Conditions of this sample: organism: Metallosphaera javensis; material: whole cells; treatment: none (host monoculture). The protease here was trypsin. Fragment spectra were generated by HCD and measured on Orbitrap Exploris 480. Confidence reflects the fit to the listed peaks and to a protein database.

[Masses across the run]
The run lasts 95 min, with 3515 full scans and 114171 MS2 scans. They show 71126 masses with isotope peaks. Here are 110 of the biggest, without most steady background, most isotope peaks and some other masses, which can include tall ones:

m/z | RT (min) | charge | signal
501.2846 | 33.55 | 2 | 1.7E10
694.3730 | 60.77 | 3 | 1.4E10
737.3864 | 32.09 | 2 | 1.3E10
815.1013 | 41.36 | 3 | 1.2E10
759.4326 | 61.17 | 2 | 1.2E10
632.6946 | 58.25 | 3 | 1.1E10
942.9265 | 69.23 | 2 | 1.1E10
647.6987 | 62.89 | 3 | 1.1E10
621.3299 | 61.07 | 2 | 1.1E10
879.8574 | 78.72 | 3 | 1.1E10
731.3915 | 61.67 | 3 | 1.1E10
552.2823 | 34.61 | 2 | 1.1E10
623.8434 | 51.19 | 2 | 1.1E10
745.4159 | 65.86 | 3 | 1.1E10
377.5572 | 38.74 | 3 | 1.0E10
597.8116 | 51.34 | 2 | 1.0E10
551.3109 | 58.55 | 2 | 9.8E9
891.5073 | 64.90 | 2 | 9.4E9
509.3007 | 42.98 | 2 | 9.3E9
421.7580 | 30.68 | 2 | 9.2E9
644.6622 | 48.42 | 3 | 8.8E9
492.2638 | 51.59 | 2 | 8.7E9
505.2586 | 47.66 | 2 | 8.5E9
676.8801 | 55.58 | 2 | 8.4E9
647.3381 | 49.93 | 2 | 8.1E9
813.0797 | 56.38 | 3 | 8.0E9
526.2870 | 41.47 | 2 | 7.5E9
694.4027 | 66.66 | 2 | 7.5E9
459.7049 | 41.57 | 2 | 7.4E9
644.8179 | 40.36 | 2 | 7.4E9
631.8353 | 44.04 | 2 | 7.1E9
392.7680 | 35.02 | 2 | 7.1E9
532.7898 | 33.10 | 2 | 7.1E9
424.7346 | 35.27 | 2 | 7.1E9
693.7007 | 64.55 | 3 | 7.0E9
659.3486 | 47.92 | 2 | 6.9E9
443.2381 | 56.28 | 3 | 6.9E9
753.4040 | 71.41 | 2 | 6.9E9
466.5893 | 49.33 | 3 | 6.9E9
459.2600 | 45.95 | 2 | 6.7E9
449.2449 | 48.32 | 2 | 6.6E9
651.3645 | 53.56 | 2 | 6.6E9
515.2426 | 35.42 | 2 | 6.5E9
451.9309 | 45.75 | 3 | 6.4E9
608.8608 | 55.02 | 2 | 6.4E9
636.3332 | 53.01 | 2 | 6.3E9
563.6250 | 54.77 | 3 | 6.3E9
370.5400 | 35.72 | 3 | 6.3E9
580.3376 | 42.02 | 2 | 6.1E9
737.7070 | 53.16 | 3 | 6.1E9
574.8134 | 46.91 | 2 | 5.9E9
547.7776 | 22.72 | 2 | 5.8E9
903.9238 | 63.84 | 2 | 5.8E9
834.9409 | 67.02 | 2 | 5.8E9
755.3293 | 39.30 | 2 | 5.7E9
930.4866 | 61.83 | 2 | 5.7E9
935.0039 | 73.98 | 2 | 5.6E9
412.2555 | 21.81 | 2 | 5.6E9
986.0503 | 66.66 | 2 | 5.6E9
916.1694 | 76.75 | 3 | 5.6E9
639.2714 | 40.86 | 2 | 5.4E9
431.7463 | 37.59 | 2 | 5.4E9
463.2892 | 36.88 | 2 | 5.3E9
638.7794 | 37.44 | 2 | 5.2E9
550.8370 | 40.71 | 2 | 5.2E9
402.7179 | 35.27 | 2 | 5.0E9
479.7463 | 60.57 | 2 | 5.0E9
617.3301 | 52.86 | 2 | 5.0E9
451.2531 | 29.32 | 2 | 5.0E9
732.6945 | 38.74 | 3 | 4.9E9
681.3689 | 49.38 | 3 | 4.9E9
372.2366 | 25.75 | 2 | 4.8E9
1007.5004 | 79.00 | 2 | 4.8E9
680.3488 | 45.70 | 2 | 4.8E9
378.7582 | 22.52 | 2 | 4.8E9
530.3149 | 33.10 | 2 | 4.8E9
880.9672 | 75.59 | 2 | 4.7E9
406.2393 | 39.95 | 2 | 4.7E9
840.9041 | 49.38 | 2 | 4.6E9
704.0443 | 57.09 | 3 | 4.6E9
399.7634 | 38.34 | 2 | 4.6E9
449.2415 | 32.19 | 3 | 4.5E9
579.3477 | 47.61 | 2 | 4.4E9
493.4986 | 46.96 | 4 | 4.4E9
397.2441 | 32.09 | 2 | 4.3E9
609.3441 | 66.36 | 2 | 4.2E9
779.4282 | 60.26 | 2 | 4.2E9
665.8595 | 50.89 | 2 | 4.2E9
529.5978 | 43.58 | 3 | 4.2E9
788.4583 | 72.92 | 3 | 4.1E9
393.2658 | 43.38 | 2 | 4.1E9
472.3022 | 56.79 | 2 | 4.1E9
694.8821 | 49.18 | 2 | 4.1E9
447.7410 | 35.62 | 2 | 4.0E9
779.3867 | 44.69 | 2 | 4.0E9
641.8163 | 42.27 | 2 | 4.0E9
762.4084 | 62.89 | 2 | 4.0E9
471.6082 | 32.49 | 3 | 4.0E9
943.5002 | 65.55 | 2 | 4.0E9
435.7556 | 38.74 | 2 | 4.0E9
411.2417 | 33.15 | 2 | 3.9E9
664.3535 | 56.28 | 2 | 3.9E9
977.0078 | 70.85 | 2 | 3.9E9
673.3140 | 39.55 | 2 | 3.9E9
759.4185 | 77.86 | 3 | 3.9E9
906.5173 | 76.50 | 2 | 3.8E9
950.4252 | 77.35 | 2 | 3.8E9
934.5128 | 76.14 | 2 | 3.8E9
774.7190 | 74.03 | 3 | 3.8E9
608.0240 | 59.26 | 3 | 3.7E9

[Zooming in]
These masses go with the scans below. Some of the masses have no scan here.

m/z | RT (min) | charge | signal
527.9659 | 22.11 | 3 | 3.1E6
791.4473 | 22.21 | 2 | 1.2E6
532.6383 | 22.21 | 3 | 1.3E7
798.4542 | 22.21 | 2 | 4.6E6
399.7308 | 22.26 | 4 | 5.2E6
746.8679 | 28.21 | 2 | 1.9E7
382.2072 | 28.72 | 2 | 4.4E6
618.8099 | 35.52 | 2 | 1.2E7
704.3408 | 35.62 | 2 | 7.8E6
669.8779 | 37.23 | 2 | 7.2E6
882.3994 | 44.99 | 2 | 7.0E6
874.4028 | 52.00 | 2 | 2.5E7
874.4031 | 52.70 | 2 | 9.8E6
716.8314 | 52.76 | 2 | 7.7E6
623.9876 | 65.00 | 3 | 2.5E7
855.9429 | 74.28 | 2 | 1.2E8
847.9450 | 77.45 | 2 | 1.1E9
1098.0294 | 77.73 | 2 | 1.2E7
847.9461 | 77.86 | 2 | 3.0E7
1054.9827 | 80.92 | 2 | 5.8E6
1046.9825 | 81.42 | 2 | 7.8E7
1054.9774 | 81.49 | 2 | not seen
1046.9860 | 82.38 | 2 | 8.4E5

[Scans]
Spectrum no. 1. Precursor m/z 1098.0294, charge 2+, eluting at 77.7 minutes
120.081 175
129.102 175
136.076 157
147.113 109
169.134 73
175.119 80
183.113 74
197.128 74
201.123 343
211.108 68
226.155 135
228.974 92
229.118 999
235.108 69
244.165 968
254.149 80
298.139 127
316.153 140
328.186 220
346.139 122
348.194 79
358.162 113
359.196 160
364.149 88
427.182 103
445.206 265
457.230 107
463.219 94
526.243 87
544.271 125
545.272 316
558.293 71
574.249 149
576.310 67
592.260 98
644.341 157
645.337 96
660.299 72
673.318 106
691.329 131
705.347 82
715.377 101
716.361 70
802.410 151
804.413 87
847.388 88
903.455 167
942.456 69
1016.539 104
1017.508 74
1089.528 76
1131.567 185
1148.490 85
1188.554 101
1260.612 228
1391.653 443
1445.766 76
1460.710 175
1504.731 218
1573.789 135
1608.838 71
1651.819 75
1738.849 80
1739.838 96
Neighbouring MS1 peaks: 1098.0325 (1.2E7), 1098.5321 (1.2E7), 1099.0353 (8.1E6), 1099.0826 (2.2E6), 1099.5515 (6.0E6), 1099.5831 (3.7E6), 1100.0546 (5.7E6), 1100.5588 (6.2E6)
Matched peaks: 147.113: y1 +K | 244.165: y2 +P | 359.196: y3 +D | 545.272: y4 +W | 644.341: y5 +V | 715.377: y6 +A | 802.410: y7 +S | 903.455: y8 +T | 1016.539: y9 +L | 1131.567: y10 +D | 1260.612: y11 +E | 1391.653: y12 +M | 1504.731: y13 +I | 1651.819: y14 +F | 1738.849: y15 +S | 229.118: b2 +VE | 328.186: b3 +V | 457.230: b4 +E | 691.329: b6 +SF | 804.413: b7 +I | 129.102: y1-H2O | 226.155: y2-H2O | 211.108: b2-H2O | 673.318: b6-H2O | 201.123: a2 | 1089.528: precursor-NH3(2+) | 235.108: int. SF | 298.139: int. VES-H2O | 316.153: int. VES | 346.139: int. ESF-H2O | 348.194: int. SFI | 358.162: int. EVE | 364.149: int. ESF | 463.219: int. VESF | 120.081: F immonium | 1739.838: y15 M+1
Putative peptide: VEVESFIMEDLTSAVWDPK
Match confidence: 99%
Other possibilities: none close

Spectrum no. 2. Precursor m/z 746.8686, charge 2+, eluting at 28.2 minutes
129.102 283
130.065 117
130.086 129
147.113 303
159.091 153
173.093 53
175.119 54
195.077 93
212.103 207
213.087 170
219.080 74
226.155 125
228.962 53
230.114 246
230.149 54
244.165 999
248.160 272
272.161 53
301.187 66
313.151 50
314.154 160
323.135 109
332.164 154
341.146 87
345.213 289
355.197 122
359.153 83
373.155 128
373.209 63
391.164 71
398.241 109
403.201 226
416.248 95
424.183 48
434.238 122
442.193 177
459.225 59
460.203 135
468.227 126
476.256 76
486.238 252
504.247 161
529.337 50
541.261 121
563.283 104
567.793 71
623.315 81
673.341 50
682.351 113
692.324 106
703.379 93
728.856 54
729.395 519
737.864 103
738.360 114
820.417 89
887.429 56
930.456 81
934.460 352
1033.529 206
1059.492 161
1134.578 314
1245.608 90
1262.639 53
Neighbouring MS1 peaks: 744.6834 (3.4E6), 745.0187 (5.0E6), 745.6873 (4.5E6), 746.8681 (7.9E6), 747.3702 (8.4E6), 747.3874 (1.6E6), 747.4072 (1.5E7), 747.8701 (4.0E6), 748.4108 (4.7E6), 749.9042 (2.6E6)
Matched peaks: 147.113: y1 +K | 248.160: y2 +T | 434.238: y3 +W | 563.283: y4 +E | 692.324: y5 +E | 820.417: y6 +K | 934.460: y7 +N | 1033.529: y8 +V | 1134.578: y9 +T | 567.793: y9(2+) | 1262.639: y10 +Q | 682.351: y11(2+) +T | 359.153: b3 +(+42.01)-STQ | 460.203: b4 +T | 930.456: b8 | 1059.492: b9 +E | 129.102: y1-H2O | 130.086: y1-NH3 | 230.149: y2-H2O | 459.225: y7-NH3(2+) | 1245.608: y10-NH3 | 623.315: y10-NH3(2+) | 673.341: y11-H2O(2+) | 213.087: b2-H2O | 341.146: b3-H2O | 442.193: b4-H2O | 541.261: b5-H2O | 737.864: precursor-H2O(2+) | 738.360: precursor-NH3(2+) | 212.103: int. TQ-H2O | 230.114: int. TQ | 159.091: W immonium
Putative peptide: (+42.01)-STQTVNKEEWTK
Match confidence: 99%
Other possibilities: none close

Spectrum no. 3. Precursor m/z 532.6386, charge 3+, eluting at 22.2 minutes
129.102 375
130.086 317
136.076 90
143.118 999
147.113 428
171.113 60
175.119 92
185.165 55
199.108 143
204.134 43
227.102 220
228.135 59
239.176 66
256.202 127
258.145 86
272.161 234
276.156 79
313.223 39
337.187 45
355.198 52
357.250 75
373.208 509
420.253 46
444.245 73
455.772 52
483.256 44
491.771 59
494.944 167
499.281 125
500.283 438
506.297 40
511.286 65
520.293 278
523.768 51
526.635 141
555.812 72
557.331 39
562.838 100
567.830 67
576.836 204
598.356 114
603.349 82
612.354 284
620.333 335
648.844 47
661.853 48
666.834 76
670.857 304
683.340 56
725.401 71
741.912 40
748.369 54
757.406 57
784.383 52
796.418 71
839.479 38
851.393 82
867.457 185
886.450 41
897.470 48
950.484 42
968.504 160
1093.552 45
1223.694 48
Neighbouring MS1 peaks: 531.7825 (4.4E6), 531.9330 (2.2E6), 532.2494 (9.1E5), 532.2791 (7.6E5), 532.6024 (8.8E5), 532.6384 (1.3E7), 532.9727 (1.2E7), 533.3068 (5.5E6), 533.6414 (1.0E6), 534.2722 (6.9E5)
Matched peaks: 147.113: y1 +K | 276.156: y2 +E | 373.208: y3 +P | 444.245: y4 +A | 557.331: y5 +L | 757.406: y7 +AE | 886.450: y8 +E | 620.333: y12(2+) | 670.857: y13(2+) +T | 741.912: y14(2+) +K(+14.02) | 494.944: y14(3+) | 256.202: b2 +IK(+14.02) | 357.250: b3 +T | 420.253: b8(2+) | 455.772: b9(2+) +A | 520.293: b10(2+) +E | 576.836: b11(2+) +L | 1223.694: b12 +A | 612.354: b12(2+) | 725.401: b14(2+) +PE | 129.102: y1-H2O | 130.086: y1-NH3 | 258.145: y2-H2O | 355.198: y3-H2O | 661.853: y13-H2O(2+) | 239.176: b2-NH3 | 511.286: b10-H2O(2+) | 567.830: b11-H2O(2+) | 603.349: b12-H2O(2+) | 526.635: precursor-H2O(3+) | 171.113: int. TP-CO | 199.108: int. TP | 227.102: int. PE | 272.161: int. K(+14.02)E | 483.256: int. PGGK(+14.02)E
Putative peptide: IK(+14.02)TPGGK(+14.02)EAELAPEK
Match confidence: 90%
Other possibilities: none close

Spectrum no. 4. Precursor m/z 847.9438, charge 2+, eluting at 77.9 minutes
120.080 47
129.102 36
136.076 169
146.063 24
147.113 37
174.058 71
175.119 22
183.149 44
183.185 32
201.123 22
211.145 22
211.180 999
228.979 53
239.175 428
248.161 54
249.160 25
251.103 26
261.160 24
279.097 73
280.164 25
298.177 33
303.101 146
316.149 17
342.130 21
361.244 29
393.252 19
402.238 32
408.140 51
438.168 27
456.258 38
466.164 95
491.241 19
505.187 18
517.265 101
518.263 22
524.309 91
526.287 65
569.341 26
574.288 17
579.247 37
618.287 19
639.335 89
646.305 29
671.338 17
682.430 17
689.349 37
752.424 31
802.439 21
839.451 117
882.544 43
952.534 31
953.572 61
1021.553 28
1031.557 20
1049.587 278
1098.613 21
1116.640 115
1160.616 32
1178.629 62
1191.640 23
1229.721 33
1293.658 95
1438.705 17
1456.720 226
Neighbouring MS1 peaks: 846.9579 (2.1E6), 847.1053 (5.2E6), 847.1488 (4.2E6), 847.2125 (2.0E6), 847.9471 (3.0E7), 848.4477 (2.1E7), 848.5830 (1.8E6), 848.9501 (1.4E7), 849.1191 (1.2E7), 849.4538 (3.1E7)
Matched peaks: 147.113: y1 +K | 456.258: y4 +HTA | 569.341: y5 +L | 682.430: y6 +L | 882.544: y8 +SL | 953.572: y9 +A | 1116.640: y10 +Y | 1229.721: y11 +I | 174.058: b1 +(+42.01)-M | 303.101: b2 +E | 466.164: b3 +Y | 579.247: b4 +I | 129.102: y1-H2O | 201.123: y2-NH3 | 146.063: a1 | 438.168: a3 | 136.076: Y immonium
Putative peptide: (+42.01)-MEYIYASLLLHTAK
Match confidence: 99%
Other possibilities: none close

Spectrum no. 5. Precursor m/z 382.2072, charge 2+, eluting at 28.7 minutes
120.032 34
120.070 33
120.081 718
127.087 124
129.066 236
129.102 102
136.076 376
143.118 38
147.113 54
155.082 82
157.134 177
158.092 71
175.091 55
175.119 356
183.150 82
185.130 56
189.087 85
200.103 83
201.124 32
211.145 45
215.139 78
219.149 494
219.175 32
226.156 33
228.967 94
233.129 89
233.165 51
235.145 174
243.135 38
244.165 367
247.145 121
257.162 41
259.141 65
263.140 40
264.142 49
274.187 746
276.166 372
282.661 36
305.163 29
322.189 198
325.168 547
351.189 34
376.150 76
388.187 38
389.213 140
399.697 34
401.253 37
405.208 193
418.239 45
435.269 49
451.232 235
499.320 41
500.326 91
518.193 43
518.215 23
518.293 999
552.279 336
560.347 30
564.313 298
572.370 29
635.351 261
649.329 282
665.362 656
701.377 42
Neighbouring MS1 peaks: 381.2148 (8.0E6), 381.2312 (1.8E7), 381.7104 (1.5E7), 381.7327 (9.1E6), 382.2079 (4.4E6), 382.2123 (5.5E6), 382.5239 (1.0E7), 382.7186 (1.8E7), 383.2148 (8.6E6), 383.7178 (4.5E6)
Matched peaks: 175.119: y1 +R | 322.189: y2 +F | 451.232: y3 +E | 564.313: y4 +I | 282.661: y4(2+) | 635.351: y5 +A | 129.066: b2 +GA | 200.103: b3 +A | 158.092: y1-NH3 | 305.163: y2-NH3 | 120.081: F immonium
Putative peptide: GAAIEFR
Match confidence: 98%
Other possibilities: none close

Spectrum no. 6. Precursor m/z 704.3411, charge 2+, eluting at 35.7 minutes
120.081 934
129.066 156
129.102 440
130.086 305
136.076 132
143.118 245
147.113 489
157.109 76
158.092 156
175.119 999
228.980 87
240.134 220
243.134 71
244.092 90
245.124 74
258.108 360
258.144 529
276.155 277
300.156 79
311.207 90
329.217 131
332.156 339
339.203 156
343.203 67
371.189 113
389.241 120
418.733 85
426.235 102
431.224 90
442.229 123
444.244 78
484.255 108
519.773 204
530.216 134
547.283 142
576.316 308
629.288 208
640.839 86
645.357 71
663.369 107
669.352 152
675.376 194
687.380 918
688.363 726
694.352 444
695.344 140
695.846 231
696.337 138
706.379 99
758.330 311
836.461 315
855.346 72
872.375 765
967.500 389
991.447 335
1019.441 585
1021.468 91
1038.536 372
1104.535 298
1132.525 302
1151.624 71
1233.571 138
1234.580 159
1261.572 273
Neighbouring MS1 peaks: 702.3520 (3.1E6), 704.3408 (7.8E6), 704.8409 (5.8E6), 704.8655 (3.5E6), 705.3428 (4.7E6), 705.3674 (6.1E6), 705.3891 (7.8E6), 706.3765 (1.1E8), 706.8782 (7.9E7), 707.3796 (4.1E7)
Matched peaks: 147.113: y1 +K | 276.155: y2 +E | 389.241: y3 +L | 530.216: b4 | 629.288: b5 +V | 758.330: b6 +E | 872.375: b7 +N | 1019.441: b8 +F | 1132.525: b9 +L | 1261.572: b10 +E | 129.102: y1-H2O | 130.086: y1-NH3 | 258.144: y2-H2O | 431.224: y7-NH3(2+) | 1233.571: y10-H2O | 855.346: b7-NH3 | 991.447: a8 | 1104.535: a9 | 120.081: F immonium | 1234.580: y10-H2O M+1
Putative peptide: RDEEVENFLEK
Match confidence: 99%
Other possibilities: none close

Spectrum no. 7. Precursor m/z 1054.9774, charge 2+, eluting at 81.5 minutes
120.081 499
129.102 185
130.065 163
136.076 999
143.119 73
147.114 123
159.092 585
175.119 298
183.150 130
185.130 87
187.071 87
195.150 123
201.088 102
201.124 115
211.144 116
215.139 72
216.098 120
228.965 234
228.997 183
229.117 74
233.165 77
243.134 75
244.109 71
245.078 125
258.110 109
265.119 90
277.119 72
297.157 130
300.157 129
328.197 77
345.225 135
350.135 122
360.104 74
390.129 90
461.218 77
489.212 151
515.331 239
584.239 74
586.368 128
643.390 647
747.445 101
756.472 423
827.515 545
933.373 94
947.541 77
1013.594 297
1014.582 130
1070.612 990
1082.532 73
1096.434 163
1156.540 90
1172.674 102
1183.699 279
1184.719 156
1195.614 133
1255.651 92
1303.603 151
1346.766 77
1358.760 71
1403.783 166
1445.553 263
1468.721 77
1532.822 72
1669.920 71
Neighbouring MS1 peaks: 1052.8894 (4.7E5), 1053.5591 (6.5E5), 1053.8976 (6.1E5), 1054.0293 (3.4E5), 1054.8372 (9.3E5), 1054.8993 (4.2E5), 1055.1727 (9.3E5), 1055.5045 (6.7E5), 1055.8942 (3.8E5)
Matched peaks: 147.114: y1 +K | 1082.532: y8 | 1195.614: y9 +L | 129.102: y1-H2O | 390.129: b3-H2O | 265.119: a2 | 360.104: int. DED | 120.081: F immonium | 136.076: Y immonium | 159.092: W immonium
Putative peptide: EYDEDYVLWLM(+15.99)DNLFK
Match confidence: 60%
Other possibilities: none close

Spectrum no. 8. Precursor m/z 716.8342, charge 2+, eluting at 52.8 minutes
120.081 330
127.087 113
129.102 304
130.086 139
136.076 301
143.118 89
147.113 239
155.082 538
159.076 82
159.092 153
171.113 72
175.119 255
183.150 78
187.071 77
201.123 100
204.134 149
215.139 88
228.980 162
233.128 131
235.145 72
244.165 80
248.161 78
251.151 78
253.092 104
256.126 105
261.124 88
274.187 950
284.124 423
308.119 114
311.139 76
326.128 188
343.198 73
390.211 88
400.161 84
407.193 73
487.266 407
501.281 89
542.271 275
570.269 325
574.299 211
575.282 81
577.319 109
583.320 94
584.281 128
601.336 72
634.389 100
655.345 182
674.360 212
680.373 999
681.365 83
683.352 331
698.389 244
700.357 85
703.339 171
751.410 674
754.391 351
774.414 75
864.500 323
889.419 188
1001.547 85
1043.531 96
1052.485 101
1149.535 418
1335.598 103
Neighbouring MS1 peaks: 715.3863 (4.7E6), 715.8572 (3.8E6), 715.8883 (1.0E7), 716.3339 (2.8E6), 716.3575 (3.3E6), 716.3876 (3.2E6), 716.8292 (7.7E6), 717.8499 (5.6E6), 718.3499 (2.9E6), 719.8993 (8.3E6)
Matched peaks: 147.113: y1 +K | 204.134: y2 +G | 390.211: y3 +W | 487.266: y4 +P | 574.299: y5 +S | 703.339: y6 +E | 889.419: y7 +W | 1052.485: y8 +Y | 1149.535: y9 +P | 1335.598: y11 +GE | 155.082: b2 +PG | 284.124: b3 +E | 129.102: y1-H2O | 130.086: y1-NH3 | 127.087: a2 | 256.126: a3 | 136.076: Y immonium | 159.092: W immonium
Putative peptide: PGEPYWESPWGK
Match confidence: 90%
Other possibilities: none close

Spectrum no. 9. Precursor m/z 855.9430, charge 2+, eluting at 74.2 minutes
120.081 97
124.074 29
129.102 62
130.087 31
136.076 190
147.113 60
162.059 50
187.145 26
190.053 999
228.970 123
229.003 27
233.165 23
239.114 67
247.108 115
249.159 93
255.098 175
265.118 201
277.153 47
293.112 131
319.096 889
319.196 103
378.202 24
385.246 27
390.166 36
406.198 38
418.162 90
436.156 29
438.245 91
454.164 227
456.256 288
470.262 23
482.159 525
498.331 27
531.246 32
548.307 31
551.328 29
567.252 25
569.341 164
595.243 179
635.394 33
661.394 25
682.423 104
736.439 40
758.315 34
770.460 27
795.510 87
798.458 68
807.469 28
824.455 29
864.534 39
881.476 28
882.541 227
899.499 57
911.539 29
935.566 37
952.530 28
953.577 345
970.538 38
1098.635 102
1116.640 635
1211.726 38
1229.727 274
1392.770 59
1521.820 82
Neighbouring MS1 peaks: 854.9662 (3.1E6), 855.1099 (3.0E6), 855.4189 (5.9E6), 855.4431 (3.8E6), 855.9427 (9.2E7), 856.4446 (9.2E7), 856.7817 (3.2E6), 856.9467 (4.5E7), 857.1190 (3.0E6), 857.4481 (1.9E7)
Relative to scan 4, the neutral mass is about 16.00 Da heavier. Recurring here: scan 4's y1, y4, y5, y6, y8, y9, y10 and y11. Shifted by that mass: scan 4's b1 to 190.053, b2 to 319.096, b3 to 482.159, b4 to 595.243.
Matched peaks: 147.113: y1 +K | 319.196: y3 +TA | 456.256: y4 +H | 569.341: y5 +L | 682.423: y6 +L | 795.510: y7 +L | 882.541: y8 +S | 953.577: y9 +A | 1116.640: y10 +Y | 1229.727: y11 +I | 1521.820: y13 +EY | 190.053: b1 +(+42.01)-M(+15.99) | 319.096: b2 +E | 482.159: b3 +Y | 595.243: b4 +I | 129.102: y1-H2O | 130.087: y1-NH3 | 438.245: y4-H2O | 551.328: y5-H2O | 864.534: y8-H2O | 935.566: y9-H2O | 1098.635: y10-H2O | 255.098: b2-CH4SO | 418.162: b3-CH4SO | 531.246: b4-CH4SO | 162.059: a1 | 454.164: a3 | 567.252: a4 | 239.114: int. HT | 249.159: int. YI-CO | 265.118: int. EY-CO | 277.153: int. YI | 293.112: int. EY | 385.246: int. ASLL | 406.198: int. EYI | 136.076: Y immonium
Putative peptide: (+42.01)-M(+15.99)EYIYASLLLHTAK
Match confidence: 99%
Other possibilities: none close

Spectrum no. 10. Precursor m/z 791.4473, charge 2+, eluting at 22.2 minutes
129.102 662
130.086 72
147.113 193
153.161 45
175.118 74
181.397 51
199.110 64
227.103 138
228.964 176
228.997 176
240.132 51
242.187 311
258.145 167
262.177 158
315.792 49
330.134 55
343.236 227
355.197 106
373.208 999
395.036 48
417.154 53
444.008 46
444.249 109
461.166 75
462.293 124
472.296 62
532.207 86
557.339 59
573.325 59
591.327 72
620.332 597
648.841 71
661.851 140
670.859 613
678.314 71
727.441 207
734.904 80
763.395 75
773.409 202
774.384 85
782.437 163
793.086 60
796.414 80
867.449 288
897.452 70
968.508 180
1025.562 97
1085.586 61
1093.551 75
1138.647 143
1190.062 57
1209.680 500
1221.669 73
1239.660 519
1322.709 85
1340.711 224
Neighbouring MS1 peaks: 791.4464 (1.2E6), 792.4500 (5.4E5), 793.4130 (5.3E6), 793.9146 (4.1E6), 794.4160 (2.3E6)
Compared with scan 3, the neutral mass is about 14.01 Da lighter. The peaks in common include scan 3's y1, y3, y4, y12(2+) and y13(2+). Shifted by that mass, divided by the ion's charge: scan 3's b2 to 242.187, b3 to 343.236, b12 to 1209.680, y14(2+) to 734.904.
Matched peaks: 147.113: y1 +K | 373.208: y3 +PE | 444.249: y4 +A | 1085.586: y10 | 1239.660: y12 +PG | 620.332: y12(2+) | 1340.711: y13 +T | 670.859: y13(2+) | 734.904: y14(2+) +K | 242.187: b2 +IK | 343.236: b3 +T | 1025.562: b10 | 1138.647: b11 +L | 1209.680: b12 +A | 129.102: y1-H2O | 130.086: y1-NH3 | 258.145: y2-H2O | 355.197: y3-H2O | 1322.709: y13-H2O | 661.851: y13-H2O(2+) | 782.437: precursor-H2O(2+) | 199.110: int. TP | 227.103: int. PE
Putative peptide: IKTPGGK(+14.02)EAELAPEK
Match confidence: 55%
Other possibilities: IKTPGGKE(+14.02)AELAPEK - 20%; IKTPGGKEAE(+14.02)LAPEK - 15%
These differ only in where the modification sits.

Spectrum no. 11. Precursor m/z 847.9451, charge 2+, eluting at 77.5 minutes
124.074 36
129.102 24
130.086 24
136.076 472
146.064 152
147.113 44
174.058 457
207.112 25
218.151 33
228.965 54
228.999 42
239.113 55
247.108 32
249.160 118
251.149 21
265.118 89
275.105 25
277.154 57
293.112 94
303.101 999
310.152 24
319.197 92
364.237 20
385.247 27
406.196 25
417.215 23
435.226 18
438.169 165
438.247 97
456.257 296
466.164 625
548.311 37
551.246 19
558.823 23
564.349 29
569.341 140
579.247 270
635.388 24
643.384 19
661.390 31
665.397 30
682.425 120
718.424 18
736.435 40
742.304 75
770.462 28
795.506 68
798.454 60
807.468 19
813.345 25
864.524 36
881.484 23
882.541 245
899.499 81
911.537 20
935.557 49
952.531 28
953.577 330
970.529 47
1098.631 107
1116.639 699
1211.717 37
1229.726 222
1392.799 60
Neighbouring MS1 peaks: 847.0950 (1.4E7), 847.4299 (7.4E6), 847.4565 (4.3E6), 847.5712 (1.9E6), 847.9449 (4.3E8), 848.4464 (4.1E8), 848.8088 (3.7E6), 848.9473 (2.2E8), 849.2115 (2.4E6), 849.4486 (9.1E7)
The same precursor as scan 4 and at about the same time. Shared peaks include that scan's y1, y4, y5, y6, y8, y9, y10 and y11.
Matched peaks: 147.113: y1 +K | 218.151: y2 +A | 319.197: y3 +T | 456.257: y4 +H | 569.341: y5 +L | 682.425: y6 +L | 795.506: y7 +L | 882.541: y8 +S | 953.577: y9 +A | 1116.639: y10 +Y | 558.823: y10(2+) | 1229.726: y11 +I | 1392.799: y12 +Y | 174.058: b1 +(+42.01)-M | 303.101: b2 +E | 466.164: b3 +Y | 579.247: b4 +I | 813.345: b6 +YA | 129.102: y1-H2O | 130.086: y1-NH3 | 438.247: y4-H2O | 665.397: y6-NH3 | 864.524: y8-H2O | 1098.631: y10-H2O | 1211.717: y11-H2O | 146.064: a1 | 275.105: a2 | 438.169: a3 | 239.113: int. HT | 249.160: int. YI-CO | 251.149: int. LH | 265.118: int. EY-CO | 277.154: int. YI | 293.112: int. EY | 310.152: int. HTA | 364.237: int. LLH | 385.247: int. ASLL | 406.196: int. EYI | 435.226: int. IYAS | 136.076: Y immonium
Putative peptide: (+42.01)-MEYIYASLLLHTAK
Match confidence: 99%
Other possibilities: none close

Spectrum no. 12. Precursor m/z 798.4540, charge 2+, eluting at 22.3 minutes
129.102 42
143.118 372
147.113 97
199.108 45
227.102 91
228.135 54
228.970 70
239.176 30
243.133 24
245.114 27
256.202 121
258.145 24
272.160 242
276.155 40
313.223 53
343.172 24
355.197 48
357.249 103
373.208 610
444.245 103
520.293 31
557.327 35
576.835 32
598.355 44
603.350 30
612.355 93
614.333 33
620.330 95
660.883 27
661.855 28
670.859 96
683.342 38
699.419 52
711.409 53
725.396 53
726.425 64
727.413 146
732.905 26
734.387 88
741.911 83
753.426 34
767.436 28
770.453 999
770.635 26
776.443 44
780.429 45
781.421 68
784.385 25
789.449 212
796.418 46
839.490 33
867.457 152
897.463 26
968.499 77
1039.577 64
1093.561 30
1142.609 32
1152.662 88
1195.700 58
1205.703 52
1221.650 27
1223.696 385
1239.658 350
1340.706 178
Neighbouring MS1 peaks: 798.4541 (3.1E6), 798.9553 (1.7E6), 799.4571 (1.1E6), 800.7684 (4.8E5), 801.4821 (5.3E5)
Same neutral mass as scan 3, at another charge and at about the same time. Shared peaks include scan 3's y1, y2, y3, y4, y5, y12(2+), y13(2+) and y14(2+).
Matched peaks: 147.113: y1 +K | 276.155: y2 +E | 373.208: y3 +P | 444.245: y4 +A | 557.327: y5 +L | 1142.609: y11 | 1239.658: y12 +P | 620.330: y12(2+) | 1340.706: y13 +T | 670.859: y13(2+) | 741.911: y14(2+) +K(+14.02) | 256.202: b2 +IK(+14.02) | 357.249: b3 +T | 839.490: b8 | 1039.577: b10 +AE | 520.293: b10(2+) | 1152.662: b11 +L | 576.835: b11(2+) | 1223.696: b12 +A | 612.355: b12(2+) | 660.883: b13(2+) +P | 725.396: b14(2+) +E | 129.102: y1-H2O | 258.145: y2-H2O | 355.197: y3-H2O | 1221.650: y12-H2O | 661.855: y13-H2O(2+) | 732.905: y14-H2O(2+) | 239.176: b2-NH3 | 603.350: b12-H2O(2+) | 1195.700: a12 | 789.449: precursor-H2O(2+) | 199.108: int. TP | 227.102: int. PE | 243.133: int. EL | 272.160: int. K(+14.02)E
Putative peptide: IK(+14.02)TPGGK(+14.02)EAELAPEK
Match confidence: 65%
Other possibilities: IK(+14.02)TPGGKE(+14.02)AELAPEK - 20%
These differ only in where the modification sits.

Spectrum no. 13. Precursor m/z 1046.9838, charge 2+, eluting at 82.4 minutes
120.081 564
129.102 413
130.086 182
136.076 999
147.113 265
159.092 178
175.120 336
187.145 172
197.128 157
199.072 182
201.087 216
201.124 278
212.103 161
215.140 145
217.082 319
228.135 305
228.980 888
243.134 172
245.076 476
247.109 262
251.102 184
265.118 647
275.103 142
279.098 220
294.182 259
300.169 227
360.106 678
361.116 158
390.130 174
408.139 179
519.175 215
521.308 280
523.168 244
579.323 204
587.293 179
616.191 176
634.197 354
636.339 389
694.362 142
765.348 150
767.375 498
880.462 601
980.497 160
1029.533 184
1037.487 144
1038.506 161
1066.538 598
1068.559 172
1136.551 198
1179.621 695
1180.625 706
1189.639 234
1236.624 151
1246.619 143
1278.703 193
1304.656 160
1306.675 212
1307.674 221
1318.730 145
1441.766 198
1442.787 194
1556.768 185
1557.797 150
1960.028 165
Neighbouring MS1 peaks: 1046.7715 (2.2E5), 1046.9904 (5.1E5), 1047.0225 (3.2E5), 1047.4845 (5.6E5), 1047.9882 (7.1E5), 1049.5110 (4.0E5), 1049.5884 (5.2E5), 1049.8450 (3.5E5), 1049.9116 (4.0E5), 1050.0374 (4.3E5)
Matched peaks: 147.113: y1 +K | 294.182: y2 +F | 521.308: y4 +NL | 636.339: y5 +D | 767.375: y6 +M | 880.462: y7 +L | 1066.538: y8 +W | 1179.621: y9 +L | 1278.703: y10 +V | 1441.766: y11 +Y | 1556.768: y12 +D | 408.139: b3 +EYD | 129.102: y1-H2O | 130.086: y1-NH3 | 275.103: b2-H2O | 390.130: b3-H2O | 519.175: b4-H2O | 634.197: b5-H2O | 265.118: a2 | 217.082: int. DE-CO | 228.135: int. NL | 245.076: int. DE | 251.102: int. YD-CO | 279.098: int. YD | 300.169: int. LW | 360.106: int. DED | 361.116: int. MDN | 523.168: int. YDED | 120.081: F immonium | 136.076: Y immonium | 159.092: W immonium | 1180.625: y9 M+1
Putative peptide: EYDEDYVLWLMDNLFK
Match confidence: 99%
Other possibilities: none close

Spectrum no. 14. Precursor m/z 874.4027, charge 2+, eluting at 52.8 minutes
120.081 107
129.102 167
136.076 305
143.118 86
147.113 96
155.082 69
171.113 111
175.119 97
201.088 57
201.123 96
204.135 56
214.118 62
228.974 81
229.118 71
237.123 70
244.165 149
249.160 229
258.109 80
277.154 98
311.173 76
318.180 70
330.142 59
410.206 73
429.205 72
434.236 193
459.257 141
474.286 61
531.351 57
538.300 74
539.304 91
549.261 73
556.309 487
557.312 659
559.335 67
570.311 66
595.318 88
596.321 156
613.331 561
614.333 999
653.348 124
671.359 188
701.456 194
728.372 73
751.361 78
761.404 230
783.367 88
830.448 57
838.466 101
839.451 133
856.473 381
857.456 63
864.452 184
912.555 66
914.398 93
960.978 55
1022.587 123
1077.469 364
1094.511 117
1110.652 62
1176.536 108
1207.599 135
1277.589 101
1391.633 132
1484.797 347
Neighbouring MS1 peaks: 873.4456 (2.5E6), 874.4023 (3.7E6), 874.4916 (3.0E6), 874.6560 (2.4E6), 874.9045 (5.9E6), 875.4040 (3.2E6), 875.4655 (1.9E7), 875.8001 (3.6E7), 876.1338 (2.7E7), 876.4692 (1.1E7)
Matched peaks: 175.119: y1 +R | 434.236: y4 +GTT | 549.261: y5 +D | 783.367: y7 +SF | 914.398: y8 +M | 1077.469: y9 +Y | 1176.536: y10 +V | 1277.589: y11 +T | 1391.633: y12 +N | 201.088: b2 +EA | 258.109: b3 +G | 120.081: F immonium | 136.076: Y immonium
Putative peptide: EAGVNTVYMSFDGTTR
Match confidence: 99%
Other possibilities: none close

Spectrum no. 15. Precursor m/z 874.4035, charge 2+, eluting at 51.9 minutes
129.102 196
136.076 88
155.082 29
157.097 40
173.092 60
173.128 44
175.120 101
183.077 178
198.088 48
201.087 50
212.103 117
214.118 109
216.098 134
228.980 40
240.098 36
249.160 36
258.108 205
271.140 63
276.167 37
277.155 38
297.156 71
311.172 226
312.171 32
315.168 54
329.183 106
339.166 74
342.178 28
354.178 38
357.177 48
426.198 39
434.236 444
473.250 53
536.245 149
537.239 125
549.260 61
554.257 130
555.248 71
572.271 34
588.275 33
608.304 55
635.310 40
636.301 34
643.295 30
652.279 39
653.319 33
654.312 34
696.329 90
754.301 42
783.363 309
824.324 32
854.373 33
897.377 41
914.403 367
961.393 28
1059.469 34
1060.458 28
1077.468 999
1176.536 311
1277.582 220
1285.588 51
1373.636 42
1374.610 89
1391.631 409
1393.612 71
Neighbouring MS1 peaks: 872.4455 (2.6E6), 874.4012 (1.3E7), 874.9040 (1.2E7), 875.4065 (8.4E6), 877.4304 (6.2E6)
The same precursor as scan 14. The peaks in common include scan 14's y4, y5, y7, y8, y9, y10, y11 and y12.
Matched peaks: 175.120: y1 +R | 276.167: y2 +T | 434.236: y4 +GT | 549.260: y5 +D | 696.329: y6 +F | 783.363: y7 +S | 914.403: y8 +M | 1077.468: y9 +Y | 1176.536: y10 +V | 1277.582: y11 +T | 1391.631: y12 +N | 201.087: b2 +EA | 258.108: b3 +G | 357.177: b4 +V | 572.271: b6 +NT | 897.377: y8-NH3 | 1374.610: y12-NH3 | 183.077: b2-H2O | 240.098: b3-H2O | 339.166: b4-H2O | 554.257: b6-H2O | 653.319: b7-H2O | 654.312: b7-NH3 | 173.092: a2 | 329.183: a4 | 129.102: int. GV-CO | 157.097: int. GV | 198.088: int. NT-H2O | 214.118: int. VN | 216.098: int. NT | 271.140: int. GVN | 297.156: int. VNT-H2O | 315.168: int. VNT | 342.178: int. AGVN | 136.076: Y immonium
Putative peptide: EAGVNTVYMSFDGTTR
Match confidence: 99%
Other possibilities: none close

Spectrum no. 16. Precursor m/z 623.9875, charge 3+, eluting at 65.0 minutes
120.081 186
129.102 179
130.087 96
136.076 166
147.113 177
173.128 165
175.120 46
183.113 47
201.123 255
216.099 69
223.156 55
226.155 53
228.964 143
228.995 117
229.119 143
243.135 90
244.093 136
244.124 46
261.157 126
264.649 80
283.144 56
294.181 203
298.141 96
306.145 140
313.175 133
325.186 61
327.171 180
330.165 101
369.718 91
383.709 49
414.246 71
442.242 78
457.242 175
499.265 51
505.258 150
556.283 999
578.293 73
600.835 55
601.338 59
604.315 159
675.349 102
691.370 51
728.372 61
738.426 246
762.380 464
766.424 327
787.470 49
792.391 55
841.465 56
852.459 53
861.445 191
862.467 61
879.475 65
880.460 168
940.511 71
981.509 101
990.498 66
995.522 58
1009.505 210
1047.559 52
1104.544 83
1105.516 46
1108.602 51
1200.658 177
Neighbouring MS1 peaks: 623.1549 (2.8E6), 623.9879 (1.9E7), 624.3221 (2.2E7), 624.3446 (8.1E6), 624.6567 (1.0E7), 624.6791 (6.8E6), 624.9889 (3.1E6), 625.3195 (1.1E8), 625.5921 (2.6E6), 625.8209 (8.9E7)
Matched peaks: 147.113: y1 +K | 294.181: y2 +F | 457.242: y3 +Y | 604.315: y4 +F | 675.349: y5 +A | 762.380: y6 +S | 861.445: y7 +V | 990.498: y8 +E | 1104.544: y9 +N | 442.242: b4 | 499.265: b5 +G | 556.283: b6 +G | 327.171: b7(2+) +P | 766.424: b8 +L | 383.709: b8(2+) | 880.460: b9 +N | 1009.505: b10 +E | 505.258: b10(2+) | 129.102: y1-H2O | 130.087: y1-NH3 | 862.467: b9-H2O | 414.246: a4 | 738.426: a8 | 981.509: a10 | 201.123: int. EV-CO | 216.099: int. NE-CO | 229.119: int. EV | 244.093: int. NE | 306.145: int. SAF | 325.186: int. PLN | 120.081: F immonium | 136.076: Y immonium
Putative peptide: DRGIGGPLNEVSAFYFK
Match confidence: 99%
Other possibilities: none close

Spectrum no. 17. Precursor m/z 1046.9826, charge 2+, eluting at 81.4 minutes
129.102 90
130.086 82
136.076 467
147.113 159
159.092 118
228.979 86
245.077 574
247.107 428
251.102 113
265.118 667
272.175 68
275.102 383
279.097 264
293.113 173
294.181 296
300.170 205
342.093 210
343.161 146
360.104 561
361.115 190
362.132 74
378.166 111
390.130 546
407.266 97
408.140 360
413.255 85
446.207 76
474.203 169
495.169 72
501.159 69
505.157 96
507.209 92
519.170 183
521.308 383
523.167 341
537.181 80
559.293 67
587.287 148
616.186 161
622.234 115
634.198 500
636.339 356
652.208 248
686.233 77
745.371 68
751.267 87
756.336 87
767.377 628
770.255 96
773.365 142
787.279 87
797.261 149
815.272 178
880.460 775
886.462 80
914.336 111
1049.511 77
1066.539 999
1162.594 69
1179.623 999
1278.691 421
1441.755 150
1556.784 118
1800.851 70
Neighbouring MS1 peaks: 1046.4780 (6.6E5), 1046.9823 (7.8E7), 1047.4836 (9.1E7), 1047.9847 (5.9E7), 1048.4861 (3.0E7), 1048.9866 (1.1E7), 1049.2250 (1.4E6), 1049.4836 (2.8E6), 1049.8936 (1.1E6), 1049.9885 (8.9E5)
Same precursor as scan 13. The peaks in common include scan 13's y5, y6, y7, y8, y9, y10, y11 and y12.
Matched peaks: 147.113: y1 +K | 294.181: y2 +F | 407.266: y3 +L | 521.308: y4 +N | 636.339: y5 +D | 767.377: y6 +M | 880.460: y7 +L | 1066.539: y8 +W | 1179.623: y9 +L | 1278.691: y10 +V | 1441.755: y11 +Y | 1556.784: y12 +D | 1800.851: y14 +DE | 293.113: b2 +EY | 408.140: b3 +D | 537.181: b4 +E | 652.208: b5 +D | 815.272: b6 +Y | 914.336: b7 +V | 129.102: y1-H2O | 130.086: y1-NH3 | 1049.511: y8-NH3 | 1162.594: y9-NH3 | 275.102: b2-H2O | 390.130: b3-H2O | 519.170: b4-H2O | 634.198: b5-H2O | 797.261: b6-H2O | 265.118: a2 | 787.279: a6 | 245.077: int. DE | 251.102: int. YD-CO | 272.175: int. LW-CO | 279.097: int. YD | 300.170: int. LW | 342.093: int. DED-H2O | 343.161: int. DNL | 360.104: int. DED | 361.115: int. MDN | 378.166: int. DYV | 413.255: int. LWL | 474.203: int. LMDN | 507.209: int. EDYV | 523.167: int. YDED | 136.076: Y immonium | 159.092: W immonium
Putative peptide: EYDEDYVLWLMDNLFK
Match confidence: 99%
Other possibilities: none close

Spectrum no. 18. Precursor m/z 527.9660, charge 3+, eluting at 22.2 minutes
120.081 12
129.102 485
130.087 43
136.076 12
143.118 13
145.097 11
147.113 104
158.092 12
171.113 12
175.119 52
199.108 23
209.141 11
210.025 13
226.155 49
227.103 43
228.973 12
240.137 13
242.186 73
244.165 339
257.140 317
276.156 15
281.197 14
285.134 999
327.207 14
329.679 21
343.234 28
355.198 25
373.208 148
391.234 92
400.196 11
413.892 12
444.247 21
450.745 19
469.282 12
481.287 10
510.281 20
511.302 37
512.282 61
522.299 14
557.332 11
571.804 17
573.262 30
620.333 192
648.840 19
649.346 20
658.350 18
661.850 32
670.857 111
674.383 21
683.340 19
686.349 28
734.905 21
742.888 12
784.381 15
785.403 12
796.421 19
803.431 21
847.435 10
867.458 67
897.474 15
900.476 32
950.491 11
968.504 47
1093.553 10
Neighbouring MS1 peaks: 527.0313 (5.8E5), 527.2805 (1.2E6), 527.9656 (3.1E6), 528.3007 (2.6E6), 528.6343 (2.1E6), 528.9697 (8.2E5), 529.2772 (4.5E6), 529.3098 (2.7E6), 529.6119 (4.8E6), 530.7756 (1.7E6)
Matched peaks: 147.113: y1 +K | 276.156: y2 +E | 373.208: y3 +P | 444.247: y4 +A | 557.332: y5 +L | 900.476: y8 +EAE(+14.02) | 571.804: y11(2+) +GGK | 620.333: y12(2+) +P | 413.892: y12(3+) | 670.857: y13(2+) +T | 734.905: y14(2+) +K | 242.186: b2 +IK | 343.234: b3 +T | 129.102: y1-H2O | 130.087: y1-NH3 | 355.198: y3-H2O | 661.850: y13-H2O(2+)
Putative peptide: IKTPGGKEAE(+14.02)LAPEK
Match confidence: 40%
Other possibilities: IKTPGGKE(+14.02)AELAPEK - 35%; IKTPGGK(+14.02)EAELAPEK - 15%
These differ only in where the modification sits.

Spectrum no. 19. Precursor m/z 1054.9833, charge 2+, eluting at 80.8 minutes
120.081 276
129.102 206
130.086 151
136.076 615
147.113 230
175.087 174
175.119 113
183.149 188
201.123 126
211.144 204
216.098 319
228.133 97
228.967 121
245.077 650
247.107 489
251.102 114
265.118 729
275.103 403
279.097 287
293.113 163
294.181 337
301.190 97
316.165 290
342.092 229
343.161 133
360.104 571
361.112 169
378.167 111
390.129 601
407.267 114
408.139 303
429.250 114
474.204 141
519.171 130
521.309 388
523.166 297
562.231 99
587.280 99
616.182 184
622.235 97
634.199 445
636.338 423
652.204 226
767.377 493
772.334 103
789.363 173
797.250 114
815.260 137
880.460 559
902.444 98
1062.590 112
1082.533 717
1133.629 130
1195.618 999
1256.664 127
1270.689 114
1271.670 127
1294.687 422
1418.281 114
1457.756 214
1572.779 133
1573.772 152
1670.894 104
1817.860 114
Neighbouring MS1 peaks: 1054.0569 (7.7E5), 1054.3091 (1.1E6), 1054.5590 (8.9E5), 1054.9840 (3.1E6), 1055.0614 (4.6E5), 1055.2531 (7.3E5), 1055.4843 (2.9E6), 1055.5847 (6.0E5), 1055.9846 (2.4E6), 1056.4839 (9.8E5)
Compared with scan 13, the neutral mass is about 16.00 Da heavier. Recurring here: scan 13's b3, y1, y2, y4, y5, y6 and y7. Moved by the same mass: scan 13's y8 to 1082.533, y9 to 1195.618, y10 to 1294.687, y11 to 1457.756, y12 to 1572.779.
Matched peaks: 147.113: y1 +K | 294.181: y2 +F | 407.267: y3 +L | 521.309: y4 +N | 636.338: y5 +D | 767.377: y6 +M | 880.460: y7 +L | 1082.533: y8 +W(+15.99) | 1195.618: y9 +L | 1294.687: y10 +V | 1457.756: y11 +Y | 1572.779: y12 +D | 293.113: b2 +EY | 408.139: b3 +D | 652.204: b5 +ED | 129.102: y1-H2O | 130.086: y1-NH3 | 275.103: b2-H2O | 390.129: b3-H2O | 519.171: b4-H2O | 634.199: b5-H2O | 265.118: a2 | 228.133: int. NL | 245.077: int. DE | 251.102: int. YD-CO | 279.097: int. YD | 316.165: int. LW(+15.99) | 342.092: int. DED-H2O | 343.161: int. DNL | 360.104: int. DED | 378.167: int. DYV | 429.250: int. LW(+15.99)L | 474.204: int. LMDN | 523.166: int. YDED | 562.231: int. W(+15.99)LMD | 120.081: F immonium | 136.076: Y immonium | 1573.772: y12 M+1
Putative peptide: EYDEDYVLW(+15.99)LMDNLFK
Match confidence: 98%
Other possibilities: none close
Probably mixed in: SAGLPLLGDDLISQIGGTALHAGIINFLTER/3 at m/z 1054.91, with 175.119: y1 | 216.098: b3 | 1062.590: y9 | 1133.629: y10 | 1270.689: y11

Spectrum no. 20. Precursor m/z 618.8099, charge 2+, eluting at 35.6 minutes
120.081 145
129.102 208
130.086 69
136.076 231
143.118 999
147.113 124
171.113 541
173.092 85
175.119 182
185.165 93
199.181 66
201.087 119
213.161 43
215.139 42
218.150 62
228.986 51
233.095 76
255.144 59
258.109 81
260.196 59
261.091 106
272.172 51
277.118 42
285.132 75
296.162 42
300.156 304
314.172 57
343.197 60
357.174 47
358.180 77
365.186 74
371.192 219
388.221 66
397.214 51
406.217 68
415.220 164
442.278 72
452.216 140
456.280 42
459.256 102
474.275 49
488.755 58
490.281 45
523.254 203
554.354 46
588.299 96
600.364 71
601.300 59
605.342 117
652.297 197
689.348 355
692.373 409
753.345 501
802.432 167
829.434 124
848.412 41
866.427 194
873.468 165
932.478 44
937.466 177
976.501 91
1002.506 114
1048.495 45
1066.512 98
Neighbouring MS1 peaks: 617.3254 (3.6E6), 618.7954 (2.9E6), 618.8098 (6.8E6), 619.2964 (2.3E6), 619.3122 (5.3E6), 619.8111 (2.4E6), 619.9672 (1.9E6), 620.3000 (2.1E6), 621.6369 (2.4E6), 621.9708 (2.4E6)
Matched peaks: 147.113: y1 +K | 218.150: y2 +A | 365.186: y3 +M(+15.99) | 452.216: y4 +S | 523.254: y5 +A | 652.297: y6 +E | 753.345: y7 +T | 866.427: y8 +L | 937.466: y9 +A | 1066.512: y10 +E | 171.113: b2 +GI | 300.156: b3 +E | 371.192: b4 +A | 129.102: y1-H2O | 130.086: y1-NH3 | 388.221: y4-CH4SO | 459.256: y5-CH4SO | 588.299: y6-CH4SO | 689.348: y7-CH4SO | 802.432: y8-CH4SO | 848.412: y8-H2O | 873.468: y9-CH4SO | 1002.506: y10-CH4SO | 1048.495: y10-H2O | 143.118: a2 | 343.197: a4 | 173.092: int. EA-CO | 201.087: int. EA | 215.139: int. LT | 296.162: int. IEA-H2O | 314.172: int. IEA | 415.220: int. EALT
Putative peptide: GIEALTEASM(+15.99)AK
Match confidence: 99%
Other possibilities: none close

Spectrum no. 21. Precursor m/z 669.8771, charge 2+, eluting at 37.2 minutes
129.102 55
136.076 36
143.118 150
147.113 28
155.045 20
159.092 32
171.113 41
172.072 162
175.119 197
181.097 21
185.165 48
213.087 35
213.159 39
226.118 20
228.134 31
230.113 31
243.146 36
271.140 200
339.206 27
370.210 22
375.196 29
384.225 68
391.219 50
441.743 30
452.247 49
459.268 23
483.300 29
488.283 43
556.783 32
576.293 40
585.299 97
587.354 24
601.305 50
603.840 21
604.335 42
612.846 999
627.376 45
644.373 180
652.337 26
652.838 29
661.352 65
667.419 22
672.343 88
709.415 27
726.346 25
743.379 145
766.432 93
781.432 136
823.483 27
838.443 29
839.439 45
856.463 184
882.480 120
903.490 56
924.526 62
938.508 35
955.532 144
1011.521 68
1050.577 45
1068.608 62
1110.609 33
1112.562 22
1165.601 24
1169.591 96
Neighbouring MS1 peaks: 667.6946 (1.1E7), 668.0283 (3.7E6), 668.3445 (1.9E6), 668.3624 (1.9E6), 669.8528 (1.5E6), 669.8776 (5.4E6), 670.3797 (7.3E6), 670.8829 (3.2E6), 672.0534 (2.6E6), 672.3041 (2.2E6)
Matched peaks: 230.113: y2 +PN | 601.305: y5 +TNR | 672.343: y6 +A | 743.379: y7 +A | 856.463: y8 +I | 955.532: y9 +V | 1068.608: y10 +I | 172.072: b2 +GN | 271.140: b3 +V | 384.225: b4 +I | 667.419: b7 +VIA | 213.087: y2-NH3 | 726.346: y7-NH3 | 839.439: y8-NH3 | 938.508: y9-NH3 | 155.045: b2-NH3 | 243.146: a3
Putative peptide: GNVIVIAATNRPN
Match confidence: 99%
Other possibilities: none close

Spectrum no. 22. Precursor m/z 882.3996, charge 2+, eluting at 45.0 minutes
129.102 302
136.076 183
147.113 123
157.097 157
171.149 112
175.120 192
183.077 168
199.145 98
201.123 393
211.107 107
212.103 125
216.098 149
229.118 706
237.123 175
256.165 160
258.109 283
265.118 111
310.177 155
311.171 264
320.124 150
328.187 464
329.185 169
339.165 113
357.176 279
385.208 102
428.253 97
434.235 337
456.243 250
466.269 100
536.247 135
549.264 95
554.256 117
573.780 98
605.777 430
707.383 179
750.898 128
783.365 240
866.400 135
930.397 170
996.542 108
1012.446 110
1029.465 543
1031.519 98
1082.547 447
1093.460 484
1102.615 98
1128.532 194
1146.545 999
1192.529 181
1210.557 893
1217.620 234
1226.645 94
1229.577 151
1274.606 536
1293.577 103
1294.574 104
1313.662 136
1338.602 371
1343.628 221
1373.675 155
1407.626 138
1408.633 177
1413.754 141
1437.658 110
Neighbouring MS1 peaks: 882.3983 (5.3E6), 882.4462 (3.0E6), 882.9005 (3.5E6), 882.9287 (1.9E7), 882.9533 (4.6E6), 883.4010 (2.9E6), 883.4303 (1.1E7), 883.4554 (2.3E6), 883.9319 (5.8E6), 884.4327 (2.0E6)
Against scan 15, the neutral mass is about 15.99 Da heavier. Recurring here: that scan's b3, b4, y1, y4, y5 and y7. Moved by the same mass: scan 15's y8 to 930.397, y9 to 1093.460, y10 to 1192.529, y11 to 1293.577, y12 to 1407.626.
Matched peaks: 175.120: y1 +R | 434.235: y4 +GTT | 549.264: y5 +D | 783.365: y7 +SF | 930.397: y8 +M(+15.99) | 1093.460: y9 +Y | 1192.529: y10 +V | 1293.577: y11 +T | 1407.626: y12 +N | 258.109: b3 +EAG | 357.176: b4 +V | 866.400: y8-CH4SO | 1029.465: y9-CH4SO | 1128.532: y10-CH4SO | 1229.577: y11-CH4SO | 1343.628: y12-CH4SO | 183.077: b2-H2O | 339.165: b4-H2O | 554.256: b6-H2O | 320.124: int. FDG | 136.076: Y immonium | 1294.574: y11 M+1 | 1408.633: y12 M+1
Putative peptide: EAGVNTVYM(+15.99)SFDGTTR
Match confidence: 99%
Other possibilities: none close

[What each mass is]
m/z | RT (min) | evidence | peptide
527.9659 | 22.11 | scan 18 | IKTPGGKEAE(+14.02)LAPEK (site uncertain)
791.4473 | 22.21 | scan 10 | IKTPGGK(+14.02)EAELAPEK (site uncertain)
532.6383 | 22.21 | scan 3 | IK(+14.02)TPGGK(+14.02)EAELAPEK
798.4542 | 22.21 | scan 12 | IK(+14.02)TPGGK(+14.02)EAELAPEK (site uncertain)
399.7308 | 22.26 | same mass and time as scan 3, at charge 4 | IK(+14.02)TPGGK(+14.02)EAELAPEK
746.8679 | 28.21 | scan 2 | (+42.01)-STQTVNKEEWTK
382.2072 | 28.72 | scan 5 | GAAIEFR
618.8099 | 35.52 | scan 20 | GIEALTEASM(+15.99)AK
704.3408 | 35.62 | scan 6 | RDEEVENFLEK
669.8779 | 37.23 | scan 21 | GNVIVIAATNRPN
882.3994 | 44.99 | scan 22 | EAGVNTVYM(+15.99)SFDGTTR
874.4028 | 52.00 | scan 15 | EAGVNTVYMSFDGTTR
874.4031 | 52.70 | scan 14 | EAGVNTVYMSFDGTTR
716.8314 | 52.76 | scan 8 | PGEPYWESPWGK
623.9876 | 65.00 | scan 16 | DRGIGGPLNEVSAFYFK
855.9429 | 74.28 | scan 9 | (+42.01)-M(+15.99)EYIYASLLLHTAK
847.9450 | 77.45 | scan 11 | (+42.01)-MEYIYASLLLHTAK
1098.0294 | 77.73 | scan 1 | VEVESFIMEDLTSAVWDPK
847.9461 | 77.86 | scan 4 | (+42.01)-MEYIYASLLLHTAK
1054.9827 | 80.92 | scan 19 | EYDEDYVLW(+15.99)LMDNLFK
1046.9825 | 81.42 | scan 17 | EYDEDYVLWLMDNLFK
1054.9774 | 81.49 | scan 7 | EYDEDYVLWLM(+15.99)DNLFK (uncertain)
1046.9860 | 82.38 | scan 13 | EYDEDYVLWLMDNLFK